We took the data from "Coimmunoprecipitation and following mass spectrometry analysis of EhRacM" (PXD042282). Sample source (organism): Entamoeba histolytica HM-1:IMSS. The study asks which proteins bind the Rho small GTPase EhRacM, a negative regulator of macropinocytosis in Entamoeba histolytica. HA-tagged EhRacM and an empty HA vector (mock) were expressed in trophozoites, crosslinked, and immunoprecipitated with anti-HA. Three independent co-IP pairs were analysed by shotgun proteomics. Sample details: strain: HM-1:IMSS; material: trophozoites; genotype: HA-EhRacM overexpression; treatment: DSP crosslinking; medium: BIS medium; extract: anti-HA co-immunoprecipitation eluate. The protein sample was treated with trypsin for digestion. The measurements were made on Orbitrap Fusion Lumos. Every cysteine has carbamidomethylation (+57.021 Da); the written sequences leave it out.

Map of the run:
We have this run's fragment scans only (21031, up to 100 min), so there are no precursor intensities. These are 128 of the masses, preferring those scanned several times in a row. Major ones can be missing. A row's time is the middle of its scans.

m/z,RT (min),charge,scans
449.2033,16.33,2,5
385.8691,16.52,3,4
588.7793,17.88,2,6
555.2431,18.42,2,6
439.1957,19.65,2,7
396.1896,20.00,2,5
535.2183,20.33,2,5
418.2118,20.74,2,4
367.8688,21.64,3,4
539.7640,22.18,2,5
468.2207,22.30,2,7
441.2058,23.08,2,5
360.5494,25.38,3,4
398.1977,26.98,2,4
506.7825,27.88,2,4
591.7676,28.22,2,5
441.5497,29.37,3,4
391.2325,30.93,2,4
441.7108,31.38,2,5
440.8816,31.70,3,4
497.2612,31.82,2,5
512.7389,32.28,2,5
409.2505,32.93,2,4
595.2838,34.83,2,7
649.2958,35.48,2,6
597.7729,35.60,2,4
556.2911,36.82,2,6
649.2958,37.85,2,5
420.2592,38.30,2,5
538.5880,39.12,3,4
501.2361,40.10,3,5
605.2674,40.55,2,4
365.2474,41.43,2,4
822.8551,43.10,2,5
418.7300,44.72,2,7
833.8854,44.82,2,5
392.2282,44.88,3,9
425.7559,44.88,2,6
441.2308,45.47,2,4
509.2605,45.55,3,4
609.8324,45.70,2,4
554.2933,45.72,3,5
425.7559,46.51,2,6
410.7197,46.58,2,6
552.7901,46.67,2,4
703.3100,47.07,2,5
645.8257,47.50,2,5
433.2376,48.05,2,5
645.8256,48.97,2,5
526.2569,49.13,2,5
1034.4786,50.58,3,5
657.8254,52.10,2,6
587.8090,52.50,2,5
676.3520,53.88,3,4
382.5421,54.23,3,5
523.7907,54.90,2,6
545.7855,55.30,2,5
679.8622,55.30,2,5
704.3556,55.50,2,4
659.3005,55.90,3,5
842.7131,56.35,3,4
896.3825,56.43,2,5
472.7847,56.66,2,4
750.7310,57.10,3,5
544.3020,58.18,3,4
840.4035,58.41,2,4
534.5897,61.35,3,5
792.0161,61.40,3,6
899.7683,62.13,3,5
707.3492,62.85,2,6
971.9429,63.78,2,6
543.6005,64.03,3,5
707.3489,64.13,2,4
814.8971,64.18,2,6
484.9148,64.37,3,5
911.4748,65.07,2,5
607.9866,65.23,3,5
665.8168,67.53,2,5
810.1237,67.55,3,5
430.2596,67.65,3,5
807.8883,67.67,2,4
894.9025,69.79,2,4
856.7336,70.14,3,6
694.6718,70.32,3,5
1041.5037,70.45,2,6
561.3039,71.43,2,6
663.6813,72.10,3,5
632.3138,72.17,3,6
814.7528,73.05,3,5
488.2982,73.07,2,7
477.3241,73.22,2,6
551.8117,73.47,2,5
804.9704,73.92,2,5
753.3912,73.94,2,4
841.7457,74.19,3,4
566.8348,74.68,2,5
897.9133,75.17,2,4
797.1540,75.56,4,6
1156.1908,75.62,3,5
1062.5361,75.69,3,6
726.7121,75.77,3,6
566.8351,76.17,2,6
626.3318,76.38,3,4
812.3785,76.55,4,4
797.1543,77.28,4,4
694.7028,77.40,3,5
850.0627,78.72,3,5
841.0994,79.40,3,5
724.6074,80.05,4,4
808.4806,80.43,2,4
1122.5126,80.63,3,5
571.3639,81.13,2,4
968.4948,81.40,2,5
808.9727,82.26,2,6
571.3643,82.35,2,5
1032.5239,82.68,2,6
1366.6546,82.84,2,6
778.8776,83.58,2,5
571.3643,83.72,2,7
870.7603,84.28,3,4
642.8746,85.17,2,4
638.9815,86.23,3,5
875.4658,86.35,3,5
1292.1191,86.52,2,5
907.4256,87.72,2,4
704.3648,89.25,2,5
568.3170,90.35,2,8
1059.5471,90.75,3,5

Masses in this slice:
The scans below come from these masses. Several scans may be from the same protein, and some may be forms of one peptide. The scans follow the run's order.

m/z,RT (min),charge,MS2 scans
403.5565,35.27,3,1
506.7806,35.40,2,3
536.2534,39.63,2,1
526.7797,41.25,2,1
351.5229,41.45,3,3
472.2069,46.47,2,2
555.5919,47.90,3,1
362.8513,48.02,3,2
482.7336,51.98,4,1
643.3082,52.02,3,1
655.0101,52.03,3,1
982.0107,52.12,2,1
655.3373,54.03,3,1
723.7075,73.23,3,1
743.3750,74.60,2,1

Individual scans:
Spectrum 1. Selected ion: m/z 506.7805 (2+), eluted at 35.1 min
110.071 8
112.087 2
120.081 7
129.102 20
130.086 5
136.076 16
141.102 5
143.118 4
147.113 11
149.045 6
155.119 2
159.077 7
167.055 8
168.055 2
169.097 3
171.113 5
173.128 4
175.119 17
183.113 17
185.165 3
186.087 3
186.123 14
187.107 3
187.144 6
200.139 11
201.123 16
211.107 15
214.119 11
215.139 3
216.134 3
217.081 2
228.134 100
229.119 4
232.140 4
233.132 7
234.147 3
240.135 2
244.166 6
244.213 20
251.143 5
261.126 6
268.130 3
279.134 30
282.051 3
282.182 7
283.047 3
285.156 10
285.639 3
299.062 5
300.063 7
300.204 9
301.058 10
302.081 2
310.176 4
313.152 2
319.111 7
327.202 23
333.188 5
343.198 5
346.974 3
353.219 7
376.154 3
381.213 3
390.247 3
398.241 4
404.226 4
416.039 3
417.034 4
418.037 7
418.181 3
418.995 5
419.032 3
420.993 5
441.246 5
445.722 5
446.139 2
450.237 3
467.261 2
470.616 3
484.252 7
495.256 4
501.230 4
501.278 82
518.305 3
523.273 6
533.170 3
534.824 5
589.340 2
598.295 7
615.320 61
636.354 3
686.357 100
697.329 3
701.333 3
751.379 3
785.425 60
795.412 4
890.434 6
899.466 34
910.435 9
Proposed peptides: {"INVANPATGR": "99%"}
Fragment matches: 175.12 y1 | 232.14 y2 | 333.19 y3 | 404.23 y4 | 501.28 y5 | 251.14 y5(2+) | 615.32 y6 | 686.36 y7 | 785.43 y8 | 899.47 y9 | 450.24 y9(2+) | 228.13 b2 | 327.20 b3 | 398.24 b4 | 484.25 y5-17 | 598.30 y6-17 | 211.11 b2-17 | 310.18 b3-17 | 381.21 b4-17 | 495.26 b5-17 | 200.14 a2 | 141.10 int PA-28 | 143.12 int VA-28 | 159.08 int TG | 169.10 int PA | 171.11 int VA | 186.09 int AN | 186.12 int NV-28 | 214.12 int NV | 285.16 int NVA | 112.09 immonium R-17

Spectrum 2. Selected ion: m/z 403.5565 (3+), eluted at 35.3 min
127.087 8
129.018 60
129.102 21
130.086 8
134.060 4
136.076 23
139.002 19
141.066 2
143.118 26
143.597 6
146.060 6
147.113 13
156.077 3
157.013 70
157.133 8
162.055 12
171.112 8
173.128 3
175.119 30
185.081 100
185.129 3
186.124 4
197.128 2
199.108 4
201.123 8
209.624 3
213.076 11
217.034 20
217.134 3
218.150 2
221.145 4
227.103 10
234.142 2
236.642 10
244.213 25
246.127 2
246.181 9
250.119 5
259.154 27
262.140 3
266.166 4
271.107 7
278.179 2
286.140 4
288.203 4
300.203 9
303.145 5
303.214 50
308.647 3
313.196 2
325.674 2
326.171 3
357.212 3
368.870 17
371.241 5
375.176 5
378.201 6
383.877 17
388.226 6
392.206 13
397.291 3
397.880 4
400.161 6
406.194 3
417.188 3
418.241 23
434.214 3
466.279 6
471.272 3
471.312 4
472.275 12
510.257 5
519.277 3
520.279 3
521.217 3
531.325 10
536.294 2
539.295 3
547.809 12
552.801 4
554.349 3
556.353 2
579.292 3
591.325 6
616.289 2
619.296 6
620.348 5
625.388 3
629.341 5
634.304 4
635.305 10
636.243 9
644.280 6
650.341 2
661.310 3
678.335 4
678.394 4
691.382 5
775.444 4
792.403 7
Proposed peptides: {"NYRPFLDKR": "99%"}
Fragment matches: 175.12 y1 | 303.21 y2 | 418.24 y3 | 209.62 y3(2+) | 531.33 y4 | 266.17 y4(2+) | 678.39 y5 | 775.44 y6 | 388.23 y6(2+) | 259.15 y6(3+) | 466.28 y7(2+) | 547.81 y8(2+) | 434.21 b3 | 678.34 b5 | 143.60 y2-17(2+) | 539.30 y8-17(2+) | 417.19 b3-17 | 661.31 b5-17 | 250.12 a2 | 650.34 a5 | 397.88 precursor-17(3+) | 357.21 int LDK | 136.08 immonium Y

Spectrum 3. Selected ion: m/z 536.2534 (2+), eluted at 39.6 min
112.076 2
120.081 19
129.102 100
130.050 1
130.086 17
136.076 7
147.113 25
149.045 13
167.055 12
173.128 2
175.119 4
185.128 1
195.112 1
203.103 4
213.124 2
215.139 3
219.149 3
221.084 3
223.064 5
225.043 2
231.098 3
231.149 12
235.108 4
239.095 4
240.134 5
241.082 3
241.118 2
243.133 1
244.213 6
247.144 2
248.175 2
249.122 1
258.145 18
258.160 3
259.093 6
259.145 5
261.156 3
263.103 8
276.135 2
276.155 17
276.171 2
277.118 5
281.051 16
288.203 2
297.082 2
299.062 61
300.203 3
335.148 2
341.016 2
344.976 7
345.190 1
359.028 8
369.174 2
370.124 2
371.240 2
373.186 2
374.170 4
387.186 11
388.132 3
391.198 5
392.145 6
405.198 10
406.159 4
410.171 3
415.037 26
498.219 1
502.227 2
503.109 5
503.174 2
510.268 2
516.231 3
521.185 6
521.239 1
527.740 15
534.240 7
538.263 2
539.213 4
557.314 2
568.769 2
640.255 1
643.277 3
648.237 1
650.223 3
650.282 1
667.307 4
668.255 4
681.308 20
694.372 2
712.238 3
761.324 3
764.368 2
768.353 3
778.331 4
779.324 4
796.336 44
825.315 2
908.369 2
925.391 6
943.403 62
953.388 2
Proposed peptides: {"KFDFEEEK": "99%"}
Fragment matches: 147.11 y1 | 276.16 y2 | 405.20 y3 | 534.24 y4 | 681.31 y5 | 943.40 y7 | 276.17 b2 | 391.20 b3 | 538.26 b4 | 667.31 b5 | 925.39 b7 | 129.10 y1-18 | 130.09 y1-17 | 258.15 y2-18 | 387.19 y3-18 | 516.23 y4-18 | 258.16 b2-18 | 259.15 b2-17 | 373.19 b3-18 | 374.17 b3-17 | 521.24 b4-17 | 650.28 b5-17 | 779.32 b6-17 | 908.37 b7-17 | 248.18 a2 | 510.27 a4 | 527.74 precursor-17(2+) | 231.10 int EE-28 | 235.11 int FD-28 | 241.08 int EE-18 | 249.12 int FE-28 | 259.09 int EE | 263.10 int FD | 277.12 int FE | 370.12 int EEE-18 | 388.13 int EEE | 392.15 int DFE | 406.16 int FEE | 410.17 int FDF | 521.19 int DFEE | 539.21 int FDFE | 120.08 immonium F

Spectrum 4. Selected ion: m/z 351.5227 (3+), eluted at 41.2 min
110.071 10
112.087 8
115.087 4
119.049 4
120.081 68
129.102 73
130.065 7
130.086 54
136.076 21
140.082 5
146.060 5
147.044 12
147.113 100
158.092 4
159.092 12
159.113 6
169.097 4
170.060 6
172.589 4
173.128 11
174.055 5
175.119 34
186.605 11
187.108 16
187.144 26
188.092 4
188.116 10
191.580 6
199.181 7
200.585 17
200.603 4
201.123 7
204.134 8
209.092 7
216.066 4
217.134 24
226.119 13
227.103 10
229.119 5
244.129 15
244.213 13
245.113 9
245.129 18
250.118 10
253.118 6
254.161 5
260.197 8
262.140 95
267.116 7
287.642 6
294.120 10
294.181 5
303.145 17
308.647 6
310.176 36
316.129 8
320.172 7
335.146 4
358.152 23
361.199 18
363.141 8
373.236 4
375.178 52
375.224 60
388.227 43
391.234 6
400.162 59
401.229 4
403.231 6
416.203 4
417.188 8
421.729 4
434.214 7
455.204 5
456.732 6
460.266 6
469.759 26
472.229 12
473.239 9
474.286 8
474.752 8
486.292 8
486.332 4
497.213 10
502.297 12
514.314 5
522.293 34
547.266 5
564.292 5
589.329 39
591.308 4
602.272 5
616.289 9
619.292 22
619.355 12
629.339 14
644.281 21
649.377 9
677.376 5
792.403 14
Compared with scan 2, this peptide measures about 156.10 Da lighter. Shared peaks include scan 2's b3. Shifted by that mass, divided by the ion's charge: that scan's y2 to 147.11 (y1 here), y3 to 262.14 (y2 here), y4 to 375.22 (y3 here), y4(2+) to 188.12 (y3(2+) here), y5 to 522.29 (y4 here).
Proposed peptides: {"NYRPFLDK": "99%"}
Fragment matches: 147.11 y1 | 262.14 y2 | 375.22 y3 | 188.12 y3(2+) | 522.29 y4 | 310.18 y5(2+) | 388.23 y6(2+) | 469.76 y7(2+) | 434.21 b3 | 129.10 y1-18 | 130.09 y1-17 | 244.13 y2-18 | 245.11 y2-17 | 416.20 b3-18 | 417.19 b3-17 | 250.12 a2 | 401.23 int RPF | 473.24 int PFLD | 514.31 int RPFL | 564.29 int YRPF | 112.09 immonium R-17 | 120.08 immonium F | 136.08 immonium Y

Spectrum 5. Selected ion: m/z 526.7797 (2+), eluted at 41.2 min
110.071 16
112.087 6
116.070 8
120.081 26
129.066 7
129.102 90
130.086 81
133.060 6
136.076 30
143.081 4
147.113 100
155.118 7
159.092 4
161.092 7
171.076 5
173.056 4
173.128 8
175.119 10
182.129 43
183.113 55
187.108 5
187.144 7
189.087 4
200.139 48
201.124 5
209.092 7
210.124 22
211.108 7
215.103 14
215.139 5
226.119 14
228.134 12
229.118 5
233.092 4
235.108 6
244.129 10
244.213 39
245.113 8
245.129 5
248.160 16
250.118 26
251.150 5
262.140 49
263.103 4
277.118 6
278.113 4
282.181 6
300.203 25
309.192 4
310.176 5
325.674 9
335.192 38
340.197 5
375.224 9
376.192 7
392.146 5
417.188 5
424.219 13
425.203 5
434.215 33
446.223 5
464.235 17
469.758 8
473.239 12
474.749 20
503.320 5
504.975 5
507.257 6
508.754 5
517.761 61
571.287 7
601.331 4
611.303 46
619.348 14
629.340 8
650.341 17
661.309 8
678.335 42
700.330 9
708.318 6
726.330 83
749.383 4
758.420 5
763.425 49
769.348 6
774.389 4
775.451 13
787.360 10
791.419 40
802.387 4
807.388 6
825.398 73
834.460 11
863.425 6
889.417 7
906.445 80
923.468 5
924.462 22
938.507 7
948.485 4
Same neutral mass as scan 4, in a different charge state and at about the same time. The peaks in common include that scan's b3, y1, y2, y3, y5(2+) and y7(2+).
Proposed peptides: {"NYRPFLDK": "99%"}
Fragment matches: 147.11 y1 | 262.14 y2 | 375.22 y3 | 619.35 y5 | 310.18 y5(2+) | 775.45 y6 | 938.51 y7 | 469.76 y7(2+) | 278.11 b2 | 434.22 b3 | 678.34 b5 | 791.42 b6 | 906.45 b7 | 129.10 y1-18 | 130.09 y1-17 | 244.13 y2-18 | 245.11 y2-17 | 601.33 y5-18 | 758.42 y6-17 | 417.19 b3-17 | 661.31 b5-17 | 774.39 b6-17 | 889.42 b7-17 | 250.12 a2 | 650.34 a5 | 763.43 a6 | 473.24 int PFLD | 112.09 immonium R-17 | 120.08 immonium F | 136.08 immonium Y
Probably mixed in: QVVDFESTK, charge 2, m/z 526.77; its peaks: 228.13 b2 | 248.16 y2 | 335.19 y3 | 464.24 y4 | 611.30 y5 | 726.33 y6 | 825.40 y7 | 924.46 y8

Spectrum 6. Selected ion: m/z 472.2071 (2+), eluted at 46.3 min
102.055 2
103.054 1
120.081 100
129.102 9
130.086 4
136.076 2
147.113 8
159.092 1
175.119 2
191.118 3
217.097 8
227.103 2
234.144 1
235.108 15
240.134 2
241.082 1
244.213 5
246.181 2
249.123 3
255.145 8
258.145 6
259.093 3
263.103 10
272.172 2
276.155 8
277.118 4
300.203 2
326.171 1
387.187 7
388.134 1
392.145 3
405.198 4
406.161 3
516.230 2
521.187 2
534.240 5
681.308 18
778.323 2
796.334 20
Against scan 3, this peptide measures about 128.09 Da lighter. Shared peaks include scan 3's y1, y2, y3, y4 and y5. Shifted by that mass: that scan's b3 to 263.10 (b2 here).
Proposed peptides: {"FDFEEEK": "99%"}
Fragment matches: 147.11 y1 | 276.16 y2 | 405.20 y3 | 534.24 y4 | 681.31 y5 | 796.33 y6 | 263.10 b2 | 129.10 y1-18 | 130.09 y1-17 | 258.15 y2-18 | 387.19 y3-18 | 516.23 y4-18 | 778.32 y6-18 | 235.11 a2 | 241.08 int EE-18 | 249.12 int FE-28 | 259.09 int EE | 277.12 int FE | 388.13 int EEE | 392.15 int DFE | 406.16 int FEE | 521.19 int DFEE | 102.06 immonium E | 120.08 immonium F

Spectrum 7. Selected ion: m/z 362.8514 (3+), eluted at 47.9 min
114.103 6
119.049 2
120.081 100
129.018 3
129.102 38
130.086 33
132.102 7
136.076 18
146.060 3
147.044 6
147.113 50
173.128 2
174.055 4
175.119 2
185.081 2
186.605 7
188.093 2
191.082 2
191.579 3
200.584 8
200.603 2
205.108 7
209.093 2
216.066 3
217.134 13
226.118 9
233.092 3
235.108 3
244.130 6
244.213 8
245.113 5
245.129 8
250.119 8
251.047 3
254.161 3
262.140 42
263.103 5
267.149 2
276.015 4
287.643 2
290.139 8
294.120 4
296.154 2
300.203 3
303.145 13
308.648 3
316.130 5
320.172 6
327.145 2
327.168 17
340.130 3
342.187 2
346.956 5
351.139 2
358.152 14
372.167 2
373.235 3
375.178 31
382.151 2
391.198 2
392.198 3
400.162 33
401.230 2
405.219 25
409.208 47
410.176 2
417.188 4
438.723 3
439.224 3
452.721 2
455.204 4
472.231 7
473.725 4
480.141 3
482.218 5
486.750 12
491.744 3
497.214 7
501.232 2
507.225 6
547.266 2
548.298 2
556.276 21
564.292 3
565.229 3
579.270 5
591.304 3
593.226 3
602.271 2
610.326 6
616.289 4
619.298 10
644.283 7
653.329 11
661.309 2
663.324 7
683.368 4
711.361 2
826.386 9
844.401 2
Proposed peptides: {"NYRPFFDK": "99%"}
Fragment matches: 147.11 y1 | 262.14 y2 | 409.21 y3 | 205.11 y3(2+) | 556.28 y4 | 653.33 y5 | 327.17 y5(2+) | 405.22 y6(2+) | 486.75 y7(2+) | 129.10 y1-18 | 130.09 y1-17 | 244.13 y2-18 | 245.11 y2-17 | 391.20 y3-18 | 417.19 b3-17 | 661.31 b5-17 | 250.12 a2 | 217.13 int PF-28 | 235.11 int FD-28 | 245.13 int PF | 254.16 int RP | 263.10 int FD | 320.17 int YR | 392.20 int PFF | 401.23 int RPF | 507.23 int PFFD | 548.30 int RPFF | 564.29 int YRPF | 120.08 immonium F | 136.08 immonium Y

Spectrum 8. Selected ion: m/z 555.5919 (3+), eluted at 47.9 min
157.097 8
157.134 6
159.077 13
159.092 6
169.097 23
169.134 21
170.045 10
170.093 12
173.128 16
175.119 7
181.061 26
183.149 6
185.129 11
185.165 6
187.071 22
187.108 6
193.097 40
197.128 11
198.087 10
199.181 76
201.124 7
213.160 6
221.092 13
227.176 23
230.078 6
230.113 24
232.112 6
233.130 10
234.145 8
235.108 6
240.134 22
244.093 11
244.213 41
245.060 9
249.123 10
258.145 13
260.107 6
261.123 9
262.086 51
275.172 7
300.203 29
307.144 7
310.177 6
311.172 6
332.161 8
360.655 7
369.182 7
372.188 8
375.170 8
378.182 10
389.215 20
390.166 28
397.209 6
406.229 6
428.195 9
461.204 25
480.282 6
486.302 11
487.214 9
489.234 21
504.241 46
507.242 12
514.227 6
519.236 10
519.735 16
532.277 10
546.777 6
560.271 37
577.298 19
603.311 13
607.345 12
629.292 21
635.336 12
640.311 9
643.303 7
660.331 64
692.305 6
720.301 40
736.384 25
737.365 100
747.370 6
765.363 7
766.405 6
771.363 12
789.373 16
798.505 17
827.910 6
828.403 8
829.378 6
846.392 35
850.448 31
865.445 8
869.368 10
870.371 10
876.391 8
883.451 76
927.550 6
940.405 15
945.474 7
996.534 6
Proposed peptides: {"APYEVCVGEGVDNQK": "99%"}
Fragment matches: 275.17 y2 | 389.22 y3 | 504.24 y4 | 603.31 y5 | 660.33 y6 | 789.37 y7 | 846.39 y8 | 169.10 b2 | 332.16 b3 | 461.20 b4 | 560.27 b5 | 720.30 b6 | 876.39 b8 | 258.15 y2-17 | 372.19 y3-17 | 487.21 y4-17 | 643.30 y6-17 | 771.36 y7-18 | 532.28 a5 | 692.31 a6 | 244.09 int GEG | 390.17 int PYE | 489.23 int PYEV
Probably mixed in: NM[Oxidation]LPCGLYK, charge 2, m/z 556.27; its peaks: 262.09 b2 | 310.18 y2 | 375.17 b3 | 480.28 y4 | 640.31 y5 | 737.37 y6 | 850.45 y7

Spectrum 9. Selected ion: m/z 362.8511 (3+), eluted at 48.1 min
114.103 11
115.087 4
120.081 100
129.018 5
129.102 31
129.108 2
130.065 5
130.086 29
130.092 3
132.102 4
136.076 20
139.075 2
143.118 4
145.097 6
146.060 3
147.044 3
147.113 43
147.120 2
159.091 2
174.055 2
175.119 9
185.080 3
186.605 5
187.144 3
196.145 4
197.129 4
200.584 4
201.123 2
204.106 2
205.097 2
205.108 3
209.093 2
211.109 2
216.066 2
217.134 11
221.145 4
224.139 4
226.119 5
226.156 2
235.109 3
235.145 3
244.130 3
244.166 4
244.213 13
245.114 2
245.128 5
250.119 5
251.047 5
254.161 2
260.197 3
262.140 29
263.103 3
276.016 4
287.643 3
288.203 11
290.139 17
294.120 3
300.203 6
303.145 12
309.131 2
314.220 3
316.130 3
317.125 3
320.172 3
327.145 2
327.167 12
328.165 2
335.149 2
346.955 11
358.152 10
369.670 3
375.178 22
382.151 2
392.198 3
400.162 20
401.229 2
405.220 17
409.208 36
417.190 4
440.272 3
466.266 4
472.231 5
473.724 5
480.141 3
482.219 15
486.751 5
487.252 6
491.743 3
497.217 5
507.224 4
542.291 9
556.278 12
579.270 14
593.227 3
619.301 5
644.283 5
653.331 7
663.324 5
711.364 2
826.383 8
Same precursor as scan 7 and at about the same time. Shared peaks include that scan's y2, y3, y3(2+), y4, y5, y5(2+), y6(2+) and y7(2+).
Proposed peptides: {"NYRPFFDK": "99%"}
Fragment matches: 147.11 y1 | 262.14 y2 | 409.21 y3 | 205.11 y3(2+) | 556.28 y4 | 653.33 y5 | 327.17 y5(2+) | 405.22 y6(2+) | 486.75 y7(2+) | 129.10 y1-18 | 130.09 y1-17 | 244.13 y2-18 | 245.11 y2-17 | 417.19 b3-17 | 250.12 a2 | 217.13 int PF-28 | 235.11 int FD-28 | 245.13 int PF | 254.16 int RP | 263.10 int FD | 320.17 int YR | 392.20 int PFF | 401.23 int RPF | 507.22 int PFFD | 120.08 immonium F | 136.08 immonium Y | 487.25 y7(2+) isotope

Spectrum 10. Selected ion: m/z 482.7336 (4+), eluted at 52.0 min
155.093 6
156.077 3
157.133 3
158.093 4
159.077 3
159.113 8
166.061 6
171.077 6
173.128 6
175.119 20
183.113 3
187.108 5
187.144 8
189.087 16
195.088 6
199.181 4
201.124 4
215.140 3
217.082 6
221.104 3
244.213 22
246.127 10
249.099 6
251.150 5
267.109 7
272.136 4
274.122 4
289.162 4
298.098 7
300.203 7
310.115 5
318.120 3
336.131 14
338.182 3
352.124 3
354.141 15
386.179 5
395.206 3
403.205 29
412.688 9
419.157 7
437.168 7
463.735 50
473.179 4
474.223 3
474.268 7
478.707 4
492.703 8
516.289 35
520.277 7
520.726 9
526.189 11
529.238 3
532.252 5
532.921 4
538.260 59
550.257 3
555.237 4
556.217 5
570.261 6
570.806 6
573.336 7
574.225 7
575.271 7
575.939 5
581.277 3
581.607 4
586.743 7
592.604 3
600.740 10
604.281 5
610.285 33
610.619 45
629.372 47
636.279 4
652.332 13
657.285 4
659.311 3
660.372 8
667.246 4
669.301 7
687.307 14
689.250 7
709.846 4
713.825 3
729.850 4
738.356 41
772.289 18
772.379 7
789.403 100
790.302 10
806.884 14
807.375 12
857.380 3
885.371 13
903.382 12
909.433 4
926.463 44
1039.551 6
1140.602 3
Proposed peptides: {"VSEHGDYTIHCLLNNR": "99%"}
Fragment matches: 175.12 y1 | 289.16 y2 | 403.21 y3 | 516.29 y4 | 629.37 y5 | 789.40 y6 | 395.21 y6(2+) | 926.46 y7 | 463.74 y7(2+) | 1039.55 y8 | 520.28 y8(2+) | 1140.60 y9 | 570.81 y9(2+) | 652.33 y10(2+) | 709.85 y11(2+) | 738.36 y12(2+) | 806.88 y13(2+) | 538.26 y13(3+) | 581.28 y14(3+) | 610.29 y15(3+) | 187.11 b2 | 570.26 b10(2+) | 158.09 y1-17 | 272.14 y2-17 | 386.18 y3-17 | 772.38 y6-17 | 909.43 y7-17 | 729.85 y12-17(2+) | 159.11 a2 | 187.14 int TI-28 | 189.09 int SE-28 | 195.09 int HG | 215.14 int TI | 217.08 int SE | 246.13 int CL-28 | 249.10 int EH-18 | 251.15 int IH | 267.11 int EH | 274.12 int CL | 298.10 int HC | 310.12 int HGD | 336.13 int SEH-18 | 354.14 int SEH | 437.17 int GDYT | 473.18 int HGDY | 581.61 y14(3+) isotope | 610.62 y15(3+) isotope

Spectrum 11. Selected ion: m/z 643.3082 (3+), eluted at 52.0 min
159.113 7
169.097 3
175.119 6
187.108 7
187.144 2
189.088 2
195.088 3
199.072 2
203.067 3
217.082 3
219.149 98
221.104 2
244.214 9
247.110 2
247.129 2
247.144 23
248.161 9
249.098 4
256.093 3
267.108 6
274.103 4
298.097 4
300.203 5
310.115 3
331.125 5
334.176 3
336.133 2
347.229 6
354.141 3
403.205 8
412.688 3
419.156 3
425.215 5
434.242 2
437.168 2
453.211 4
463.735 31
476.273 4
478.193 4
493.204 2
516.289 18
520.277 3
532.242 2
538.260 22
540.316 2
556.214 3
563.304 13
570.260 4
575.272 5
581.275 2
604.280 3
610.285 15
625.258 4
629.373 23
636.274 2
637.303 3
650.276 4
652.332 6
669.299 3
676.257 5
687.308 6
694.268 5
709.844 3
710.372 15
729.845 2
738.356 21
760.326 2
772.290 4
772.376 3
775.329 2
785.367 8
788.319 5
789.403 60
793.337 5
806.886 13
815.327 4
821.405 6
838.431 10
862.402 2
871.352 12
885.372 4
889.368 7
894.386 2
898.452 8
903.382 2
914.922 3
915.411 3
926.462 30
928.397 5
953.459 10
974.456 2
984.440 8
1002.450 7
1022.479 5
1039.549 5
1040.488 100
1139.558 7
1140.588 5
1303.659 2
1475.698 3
The same neutral mass as scan 10, at another charge and at about the same time. Recurring here: that scan's y9, y10(2+), y11(2+), y12(2+), y13(2+), y13(3+), y14(3+) and y15(3+).
Proposed peptides: {"VSEHGDYTIHCLLNNR": "99%"}
Fragment matches: 175.12 y1 | 403.21 y3 | 516.29 y4 | 629.37 y5 | 789.40 y6 | 926.46 y7 | 463.74 y7(2+) | 1039.55 y8 | 520.28 y8(2+) | 1140.59 y9 | 1303.66 y10 | 652.33 y10(2+) | 709.84 y11(2+) | 1475.70 y12 | 738.36 y12(2+) | 806.89 y13(2+) | 538.26 y13(3+) | 581.28 y14(3+) | 914.92 y15(2+) | 610.29 y15(3+) | 187.11 b2 | 453.21 b4 | 625.26 b6 | 788.32 b7 | 889.37 b8 | 1002.45 b9 | 570.26 b10(2+) | 650.28 b11(2+) | 772.38 y6-17 | 729.85 y12-17(2+) | 862.40 y14-18(2+) | 169.10 b2-18 | 871.35 b8-18 | 984.44 b9-18 | 159.11 a2 | 425.22 a4 | 760.33 a7 | 974.46 a9 | 637.30 precursor-18(3+) | 310.12 int HGD | 336.13 int SEH-18 | 354.14 int SEH | 437.17 int GDYT
Probably mixed in: FVSDQFSEVTK, charge 2, m/z 643.82; its peaks: 247.14 b2 | 248.16 y2 | 334.18 b3 | 347.23 y3 | 476.27 y4 | 563.30 y5 | 710.37 y6 | 838.43 y7 | 953.46 y8 | 1040.49 y9 | 1139.56 y10

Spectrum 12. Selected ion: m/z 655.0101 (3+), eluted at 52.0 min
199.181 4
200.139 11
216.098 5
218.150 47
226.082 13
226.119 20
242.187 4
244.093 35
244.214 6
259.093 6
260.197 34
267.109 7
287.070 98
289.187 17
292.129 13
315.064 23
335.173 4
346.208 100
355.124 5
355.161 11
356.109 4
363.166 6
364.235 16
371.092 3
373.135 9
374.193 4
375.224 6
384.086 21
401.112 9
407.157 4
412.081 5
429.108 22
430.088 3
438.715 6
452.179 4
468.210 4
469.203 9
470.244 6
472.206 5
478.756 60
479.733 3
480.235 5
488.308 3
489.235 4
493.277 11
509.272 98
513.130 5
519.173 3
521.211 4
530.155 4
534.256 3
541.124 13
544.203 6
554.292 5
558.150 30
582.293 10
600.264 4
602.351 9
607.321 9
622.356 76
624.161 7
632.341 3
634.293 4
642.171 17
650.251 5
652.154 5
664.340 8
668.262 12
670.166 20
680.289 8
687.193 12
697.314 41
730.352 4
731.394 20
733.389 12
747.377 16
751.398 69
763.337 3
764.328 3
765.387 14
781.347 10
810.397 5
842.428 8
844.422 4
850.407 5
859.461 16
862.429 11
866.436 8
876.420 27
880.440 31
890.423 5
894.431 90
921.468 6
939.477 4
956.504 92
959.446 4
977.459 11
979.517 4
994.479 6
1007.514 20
Proposed peptides: {"IIHENGTEIPQENIDIK": "99%"}
Fragment matches: 260.20 y2 | 375.22 y3 | 488.31 y4 | 602.35 y5 | 731.39 y6 | 956.50 y8 | 478.76 y8(2+) | 364.24 b3 | 493.28 b4 | 607.32 b5 | 664.34 b6 | 765.39 b7 | 894.43 b8 | 1007.51 b9 | 242.19 y2-18 | 842.43 y7-17 | 939.48 y8-17 | 470.24 y8-17(2+) | 747.38 b7-18 | 374.19 b7-18(2+) | 876.42 b8-18 | 438.72 b8-18(2+) | 199.18 a2 | 866.44 a8 | 979.52 a9 | 355.16 int PQE | 469.20 int PQEN | 472.21 int ENID | 697.31 int PQENID

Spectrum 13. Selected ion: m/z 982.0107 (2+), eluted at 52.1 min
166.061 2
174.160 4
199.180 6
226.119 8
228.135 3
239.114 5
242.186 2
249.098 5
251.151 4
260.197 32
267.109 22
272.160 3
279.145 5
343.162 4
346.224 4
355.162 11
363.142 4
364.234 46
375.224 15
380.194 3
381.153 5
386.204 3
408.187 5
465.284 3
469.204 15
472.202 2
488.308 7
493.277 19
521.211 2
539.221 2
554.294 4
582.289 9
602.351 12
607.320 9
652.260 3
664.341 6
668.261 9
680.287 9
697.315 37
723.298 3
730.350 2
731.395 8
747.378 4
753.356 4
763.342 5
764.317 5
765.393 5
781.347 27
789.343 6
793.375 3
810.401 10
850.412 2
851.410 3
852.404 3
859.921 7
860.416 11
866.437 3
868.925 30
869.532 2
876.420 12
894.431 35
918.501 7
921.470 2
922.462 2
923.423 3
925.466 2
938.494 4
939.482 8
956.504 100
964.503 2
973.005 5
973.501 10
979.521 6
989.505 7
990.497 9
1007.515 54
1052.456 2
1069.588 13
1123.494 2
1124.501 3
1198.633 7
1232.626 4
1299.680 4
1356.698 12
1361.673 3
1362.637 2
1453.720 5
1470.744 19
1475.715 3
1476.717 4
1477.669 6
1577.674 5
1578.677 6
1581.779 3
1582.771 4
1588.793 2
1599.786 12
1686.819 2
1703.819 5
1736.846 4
Same neutral mass as scan 12, in a different charge state and at about the same time. The peaks in common include scan 12's b8, b9, y2, y3, y4, y5, y6 and y8.
Proposed peptides: {"IIHENGTEIPQENIDIK": "99%"}
Fragment matches: 260.20 y2 | 375.22 y3 | 488.31 y4 | 602.35 y5 | 731.40 y6 | 956.50 y8 | 1069.59 y9 | 1198.63 y10 | 1299.68 y11 | 1356.70 y12 | 1470.74 y13 | 1599.79 y14 | 1736.85 y15 | 868.93 y15(2+) | 925.47 y16(2+) | 364.23 b3 | 493.28 b4 | 607.32 b5 | 664.34 b6 | 765.39 b7 | 894.43 b8 | 1007.52 b9 | 1232.63 b11 | 1361.67 b12 | 1475.72 b13 | 1588.79 b14 | 1703.82 b15 | 242.19 y2-18 | 938.49 y8-18 | 939.48 y8-17 | 1453.72 y13-17 | 1581.78 y14-18 | 1582.77 y14-17 | 859.92 y15-18(2+) | 860.42 y15-17(2+) | 346.22 b3-18 | 747.38 b7-18 | 876.42 b8-18 | 989.51 b9-18 | 990.50 b9-17 | 199.18 a2 | 465.28 a4 | 866.44 a8 | 979.52 a9 | 973.01 precursor-18(2+) | 973.50 precursor-17(2+) | 226.12 int PQ | 228.14 int NI | 239.11 int HE-28 | 249.10 int HE-18 | 251.15 int IH | 267.11 int HE | 343.16 int NID | 355.16 int PQE | 363.14 int HEN-18 | 380.19 int IHE | 381.15 int HEN | 469.20 int PQEN | 472.20 int ENID | 582.29 int PQENI | 697.32 int PQENID | 1476.72 b13 isotope

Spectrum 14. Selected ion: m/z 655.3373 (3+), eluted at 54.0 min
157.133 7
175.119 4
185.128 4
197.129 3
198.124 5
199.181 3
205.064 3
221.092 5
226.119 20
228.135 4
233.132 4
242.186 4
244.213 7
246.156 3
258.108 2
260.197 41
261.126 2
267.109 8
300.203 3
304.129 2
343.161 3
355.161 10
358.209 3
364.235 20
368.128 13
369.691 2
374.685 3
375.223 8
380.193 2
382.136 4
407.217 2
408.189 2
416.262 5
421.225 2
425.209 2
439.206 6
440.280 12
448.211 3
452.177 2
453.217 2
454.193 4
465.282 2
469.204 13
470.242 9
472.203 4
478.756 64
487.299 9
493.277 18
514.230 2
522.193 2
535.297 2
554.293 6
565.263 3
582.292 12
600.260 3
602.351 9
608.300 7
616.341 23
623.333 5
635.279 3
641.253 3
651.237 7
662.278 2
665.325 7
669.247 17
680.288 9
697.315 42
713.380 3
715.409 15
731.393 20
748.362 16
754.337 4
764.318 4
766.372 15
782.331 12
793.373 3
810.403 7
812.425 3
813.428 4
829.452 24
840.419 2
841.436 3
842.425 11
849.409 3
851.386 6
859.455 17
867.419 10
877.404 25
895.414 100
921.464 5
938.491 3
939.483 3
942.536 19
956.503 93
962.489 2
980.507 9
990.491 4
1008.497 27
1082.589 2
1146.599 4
Against scan 12, the neutral mass is about 0.98 Da heavier. Shared peaks include that scan's b3, b4, y2, y3, y5, y6, y8 and y8(2+). Shifted by that mass: that scan's b5 to 608.30, b6 to 665.33, b7 to 766.37, b8 to 895.41, b9 to 1008.50.
Proposed peptides: {"IIHEN[Deamidated]GTEIPQENIDIK": "99%"}
Fragment matches: 260.20 y2 | 375.22 y3 | 602.35 y5 | 731.39 y6 | 859.46 y7 | 956.50 y8 | 478.76 y8(2+) | 535.30 y9(2+) | 364.24 b3 | 493.28 b4 | 608.30 b5 | 665.33 b6 | 766.37 b7 | 895.41 b8 | 448.21 b8(2+) | 1008.50 b9 | 242.19 y2-18 | 713.38 y6-18 | 841.44 y7-18 | 842.43 y7-17 | 421.23 y7-18(2+) | 938.49 y8-18 | 939.48 y8-17 | 470.24 y8-17(2+) | 748.36 b7-18 | 374.69 b7-18(2+) | 877.40 b8-18 | 439.21 b8-18(2+) | 990.49 b9-18 | 199.18 a2 | 465.28 a4 | 867.42 a8 | 980.51 a9 | 198.12 int PQ-28 | 226.12 int PQ | 228.14 int NI | 258.11 int QE | 267.11 int HE | 343.16 int NID | 355.16 int PQE | 380.19 int IHE | 382.14 int HEN[Deamidated] | 469.20 int PQEN | 472.20 int ENID | 697.32 int PQENID

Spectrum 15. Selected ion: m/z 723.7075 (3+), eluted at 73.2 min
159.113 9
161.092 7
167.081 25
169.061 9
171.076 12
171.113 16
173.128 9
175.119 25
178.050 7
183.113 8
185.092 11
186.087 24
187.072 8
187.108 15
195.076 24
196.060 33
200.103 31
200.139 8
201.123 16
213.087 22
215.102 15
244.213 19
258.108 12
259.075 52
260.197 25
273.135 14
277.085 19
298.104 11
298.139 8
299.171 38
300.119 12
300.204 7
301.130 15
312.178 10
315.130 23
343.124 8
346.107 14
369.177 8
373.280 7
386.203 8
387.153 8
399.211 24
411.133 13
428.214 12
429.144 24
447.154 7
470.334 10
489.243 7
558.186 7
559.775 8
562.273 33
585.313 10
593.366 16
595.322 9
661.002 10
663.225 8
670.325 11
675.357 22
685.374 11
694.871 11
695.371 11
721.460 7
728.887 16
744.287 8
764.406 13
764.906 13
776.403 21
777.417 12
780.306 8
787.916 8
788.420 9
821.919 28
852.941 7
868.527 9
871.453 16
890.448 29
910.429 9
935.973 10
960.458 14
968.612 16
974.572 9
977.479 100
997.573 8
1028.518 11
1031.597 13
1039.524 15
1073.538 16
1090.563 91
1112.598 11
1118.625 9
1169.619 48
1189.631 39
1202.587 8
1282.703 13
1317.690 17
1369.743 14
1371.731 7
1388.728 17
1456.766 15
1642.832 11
Proposed peptides: {"IGQEVDASSLGDEFKGYILK": "99%"}
Fragment matches: 260.20 y2 | 373.28 y3 | 593.37 y5 | 721.46 y6 | 868.53 y7 | 997.57 y8 | 1112.60 y9 | 1169.62 y10 | 585.31 y10(2+) | 1282.70 y11 | 1369.74 y12 | 685.37 y12(2+) | 1456.77 y13 | 728.89 y13(2+) | 764.41 y14(2+) | 1642.83 y15 | 821.92 y15(2+) | 871.45 y16(2+) | 935.97 y17(2+) | 1028.52 y19(2+) | 171.11 b2 | 299.17 b3 | 428.21 b4 | 315.13 int GQE | 764.91 y14(2+) isotope

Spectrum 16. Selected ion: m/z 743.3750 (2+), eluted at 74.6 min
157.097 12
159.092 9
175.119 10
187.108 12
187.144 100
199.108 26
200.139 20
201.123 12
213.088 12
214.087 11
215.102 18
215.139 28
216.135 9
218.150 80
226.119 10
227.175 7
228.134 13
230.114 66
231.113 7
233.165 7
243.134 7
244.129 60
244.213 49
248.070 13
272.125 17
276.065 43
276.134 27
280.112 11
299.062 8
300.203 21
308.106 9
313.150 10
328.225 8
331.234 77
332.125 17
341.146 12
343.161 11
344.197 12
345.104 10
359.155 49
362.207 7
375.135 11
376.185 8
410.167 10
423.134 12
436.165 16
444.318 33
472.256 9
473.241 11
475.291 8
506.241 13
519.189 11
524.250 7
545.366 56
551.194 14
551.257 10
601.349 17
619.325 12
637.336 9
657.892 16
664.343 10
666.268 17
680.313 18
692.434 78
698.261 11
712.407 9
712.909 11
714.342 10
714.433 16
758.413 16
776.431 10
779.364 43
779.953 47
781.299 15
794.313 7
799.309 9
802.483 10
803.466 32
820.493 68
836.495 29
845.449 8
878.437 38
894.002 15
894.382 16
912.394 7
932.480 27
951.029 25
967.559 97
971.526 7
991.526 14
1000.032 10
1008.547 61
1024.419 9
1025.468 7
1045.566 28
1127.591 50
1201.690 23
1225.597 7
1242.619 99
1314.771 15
Proposed peptides: {"SGVDCFQFTILAK": "99%"}
Fragment matches: 218.15 y2 | 331.23 y3 | 444.32 y4 | 545.37 y5 | 692.43 y6 | 820.49 y7 | 967.56 y8 | 1127.59 y9 | 1242.62 y10 | 244.13 b3 | 359.16 b4 | 519.19 b5 | 794.31 b7 | 200.14 y2-18 | 201.12 y2-17 | 802.48 y7-18 | 803.47 y7-17 | 1225.60 y10-17 | 226.12 b3-18 | 341.15 b4-18 | 1024.42 b9-18 | 216.14 a3 | 272.13 int GVD | 328.23 int TIL | 344.20 int FTI-18 | 362.21 int FTI | 375.14 int VDC | 423.13 int DCF | 436.17 int CFQ | 475.29 int FTIL | 524.25 int FQFT | 551.19 int DCFQ

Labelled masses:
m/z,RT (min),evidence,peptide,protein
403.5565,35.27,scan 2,NYRPFLDKR,40S ribosomal protein S6 (B1N442)
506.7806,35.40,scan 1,INVANPATGR,40S ribosomal protein S6 (B1N442)
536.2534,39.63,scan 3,KFDFEEEK,40S ribosomal protein S6 (B1N442)
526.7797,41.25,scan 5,NYRPFLDK,40S ribosomal protein S6 (B1N442)
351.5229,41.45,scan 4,NYRPFLDK,40S ribosomal protein S6 (B1N442)
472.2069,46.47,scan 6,FDFEEEK,40S ribosomal protein S6 (B1N442)
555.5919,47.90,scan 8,APYEVCVGEGVDNQK,"Actin binding protein, putative (C4LZ50)"
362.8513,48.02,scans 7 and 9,NYRPFFDK,a variant or close relative of 40S ribosomal protein S6 (B1N442)
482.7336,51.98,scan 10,VSEHGDYTIHCLLNNR,"Actin binding protein, putative (C4LZ50)"
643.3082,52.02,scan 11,VSEHGDYTIHCLLNNR,"Actin binding protein, putative (C4LZ50)"
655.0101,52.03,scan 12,IIHENGTEIPQENIDIK,"Actin binding protein, putative (C4LZ50)"
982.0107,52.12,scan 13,IIHENGTEIPQENIDIK,"Actin binding protein, putative (C4LZ50)"
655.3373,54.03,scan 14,IIHEN[Deamidated]GTEIPQENIDIK,"Actin binding protein, putative (C4LZ50)"
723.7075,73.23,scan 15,IGQEVDASSLGDEFKGYILK,40S ribosomal protein S6 (B1N442)
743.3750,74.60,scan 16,SGVDCFQFTILAK,"Actin binding protein, putative (C4LZ50)"

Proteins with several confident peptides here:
- Scans 1, 2, 3, 4, 5, 6, 7, 9 and 15: 7 peptides of 40S ribosomal protein S6 (EHI_199990, B1N442) or of its close relatives.
- Scans 8, 10, 11, 12, 13, 14 and 16: 4 peptides of Actin binding protein, putative (EHI_104390, C4LZ50). These scans cover residues 490-517, 535-551 and 564-579 of its 590 residues.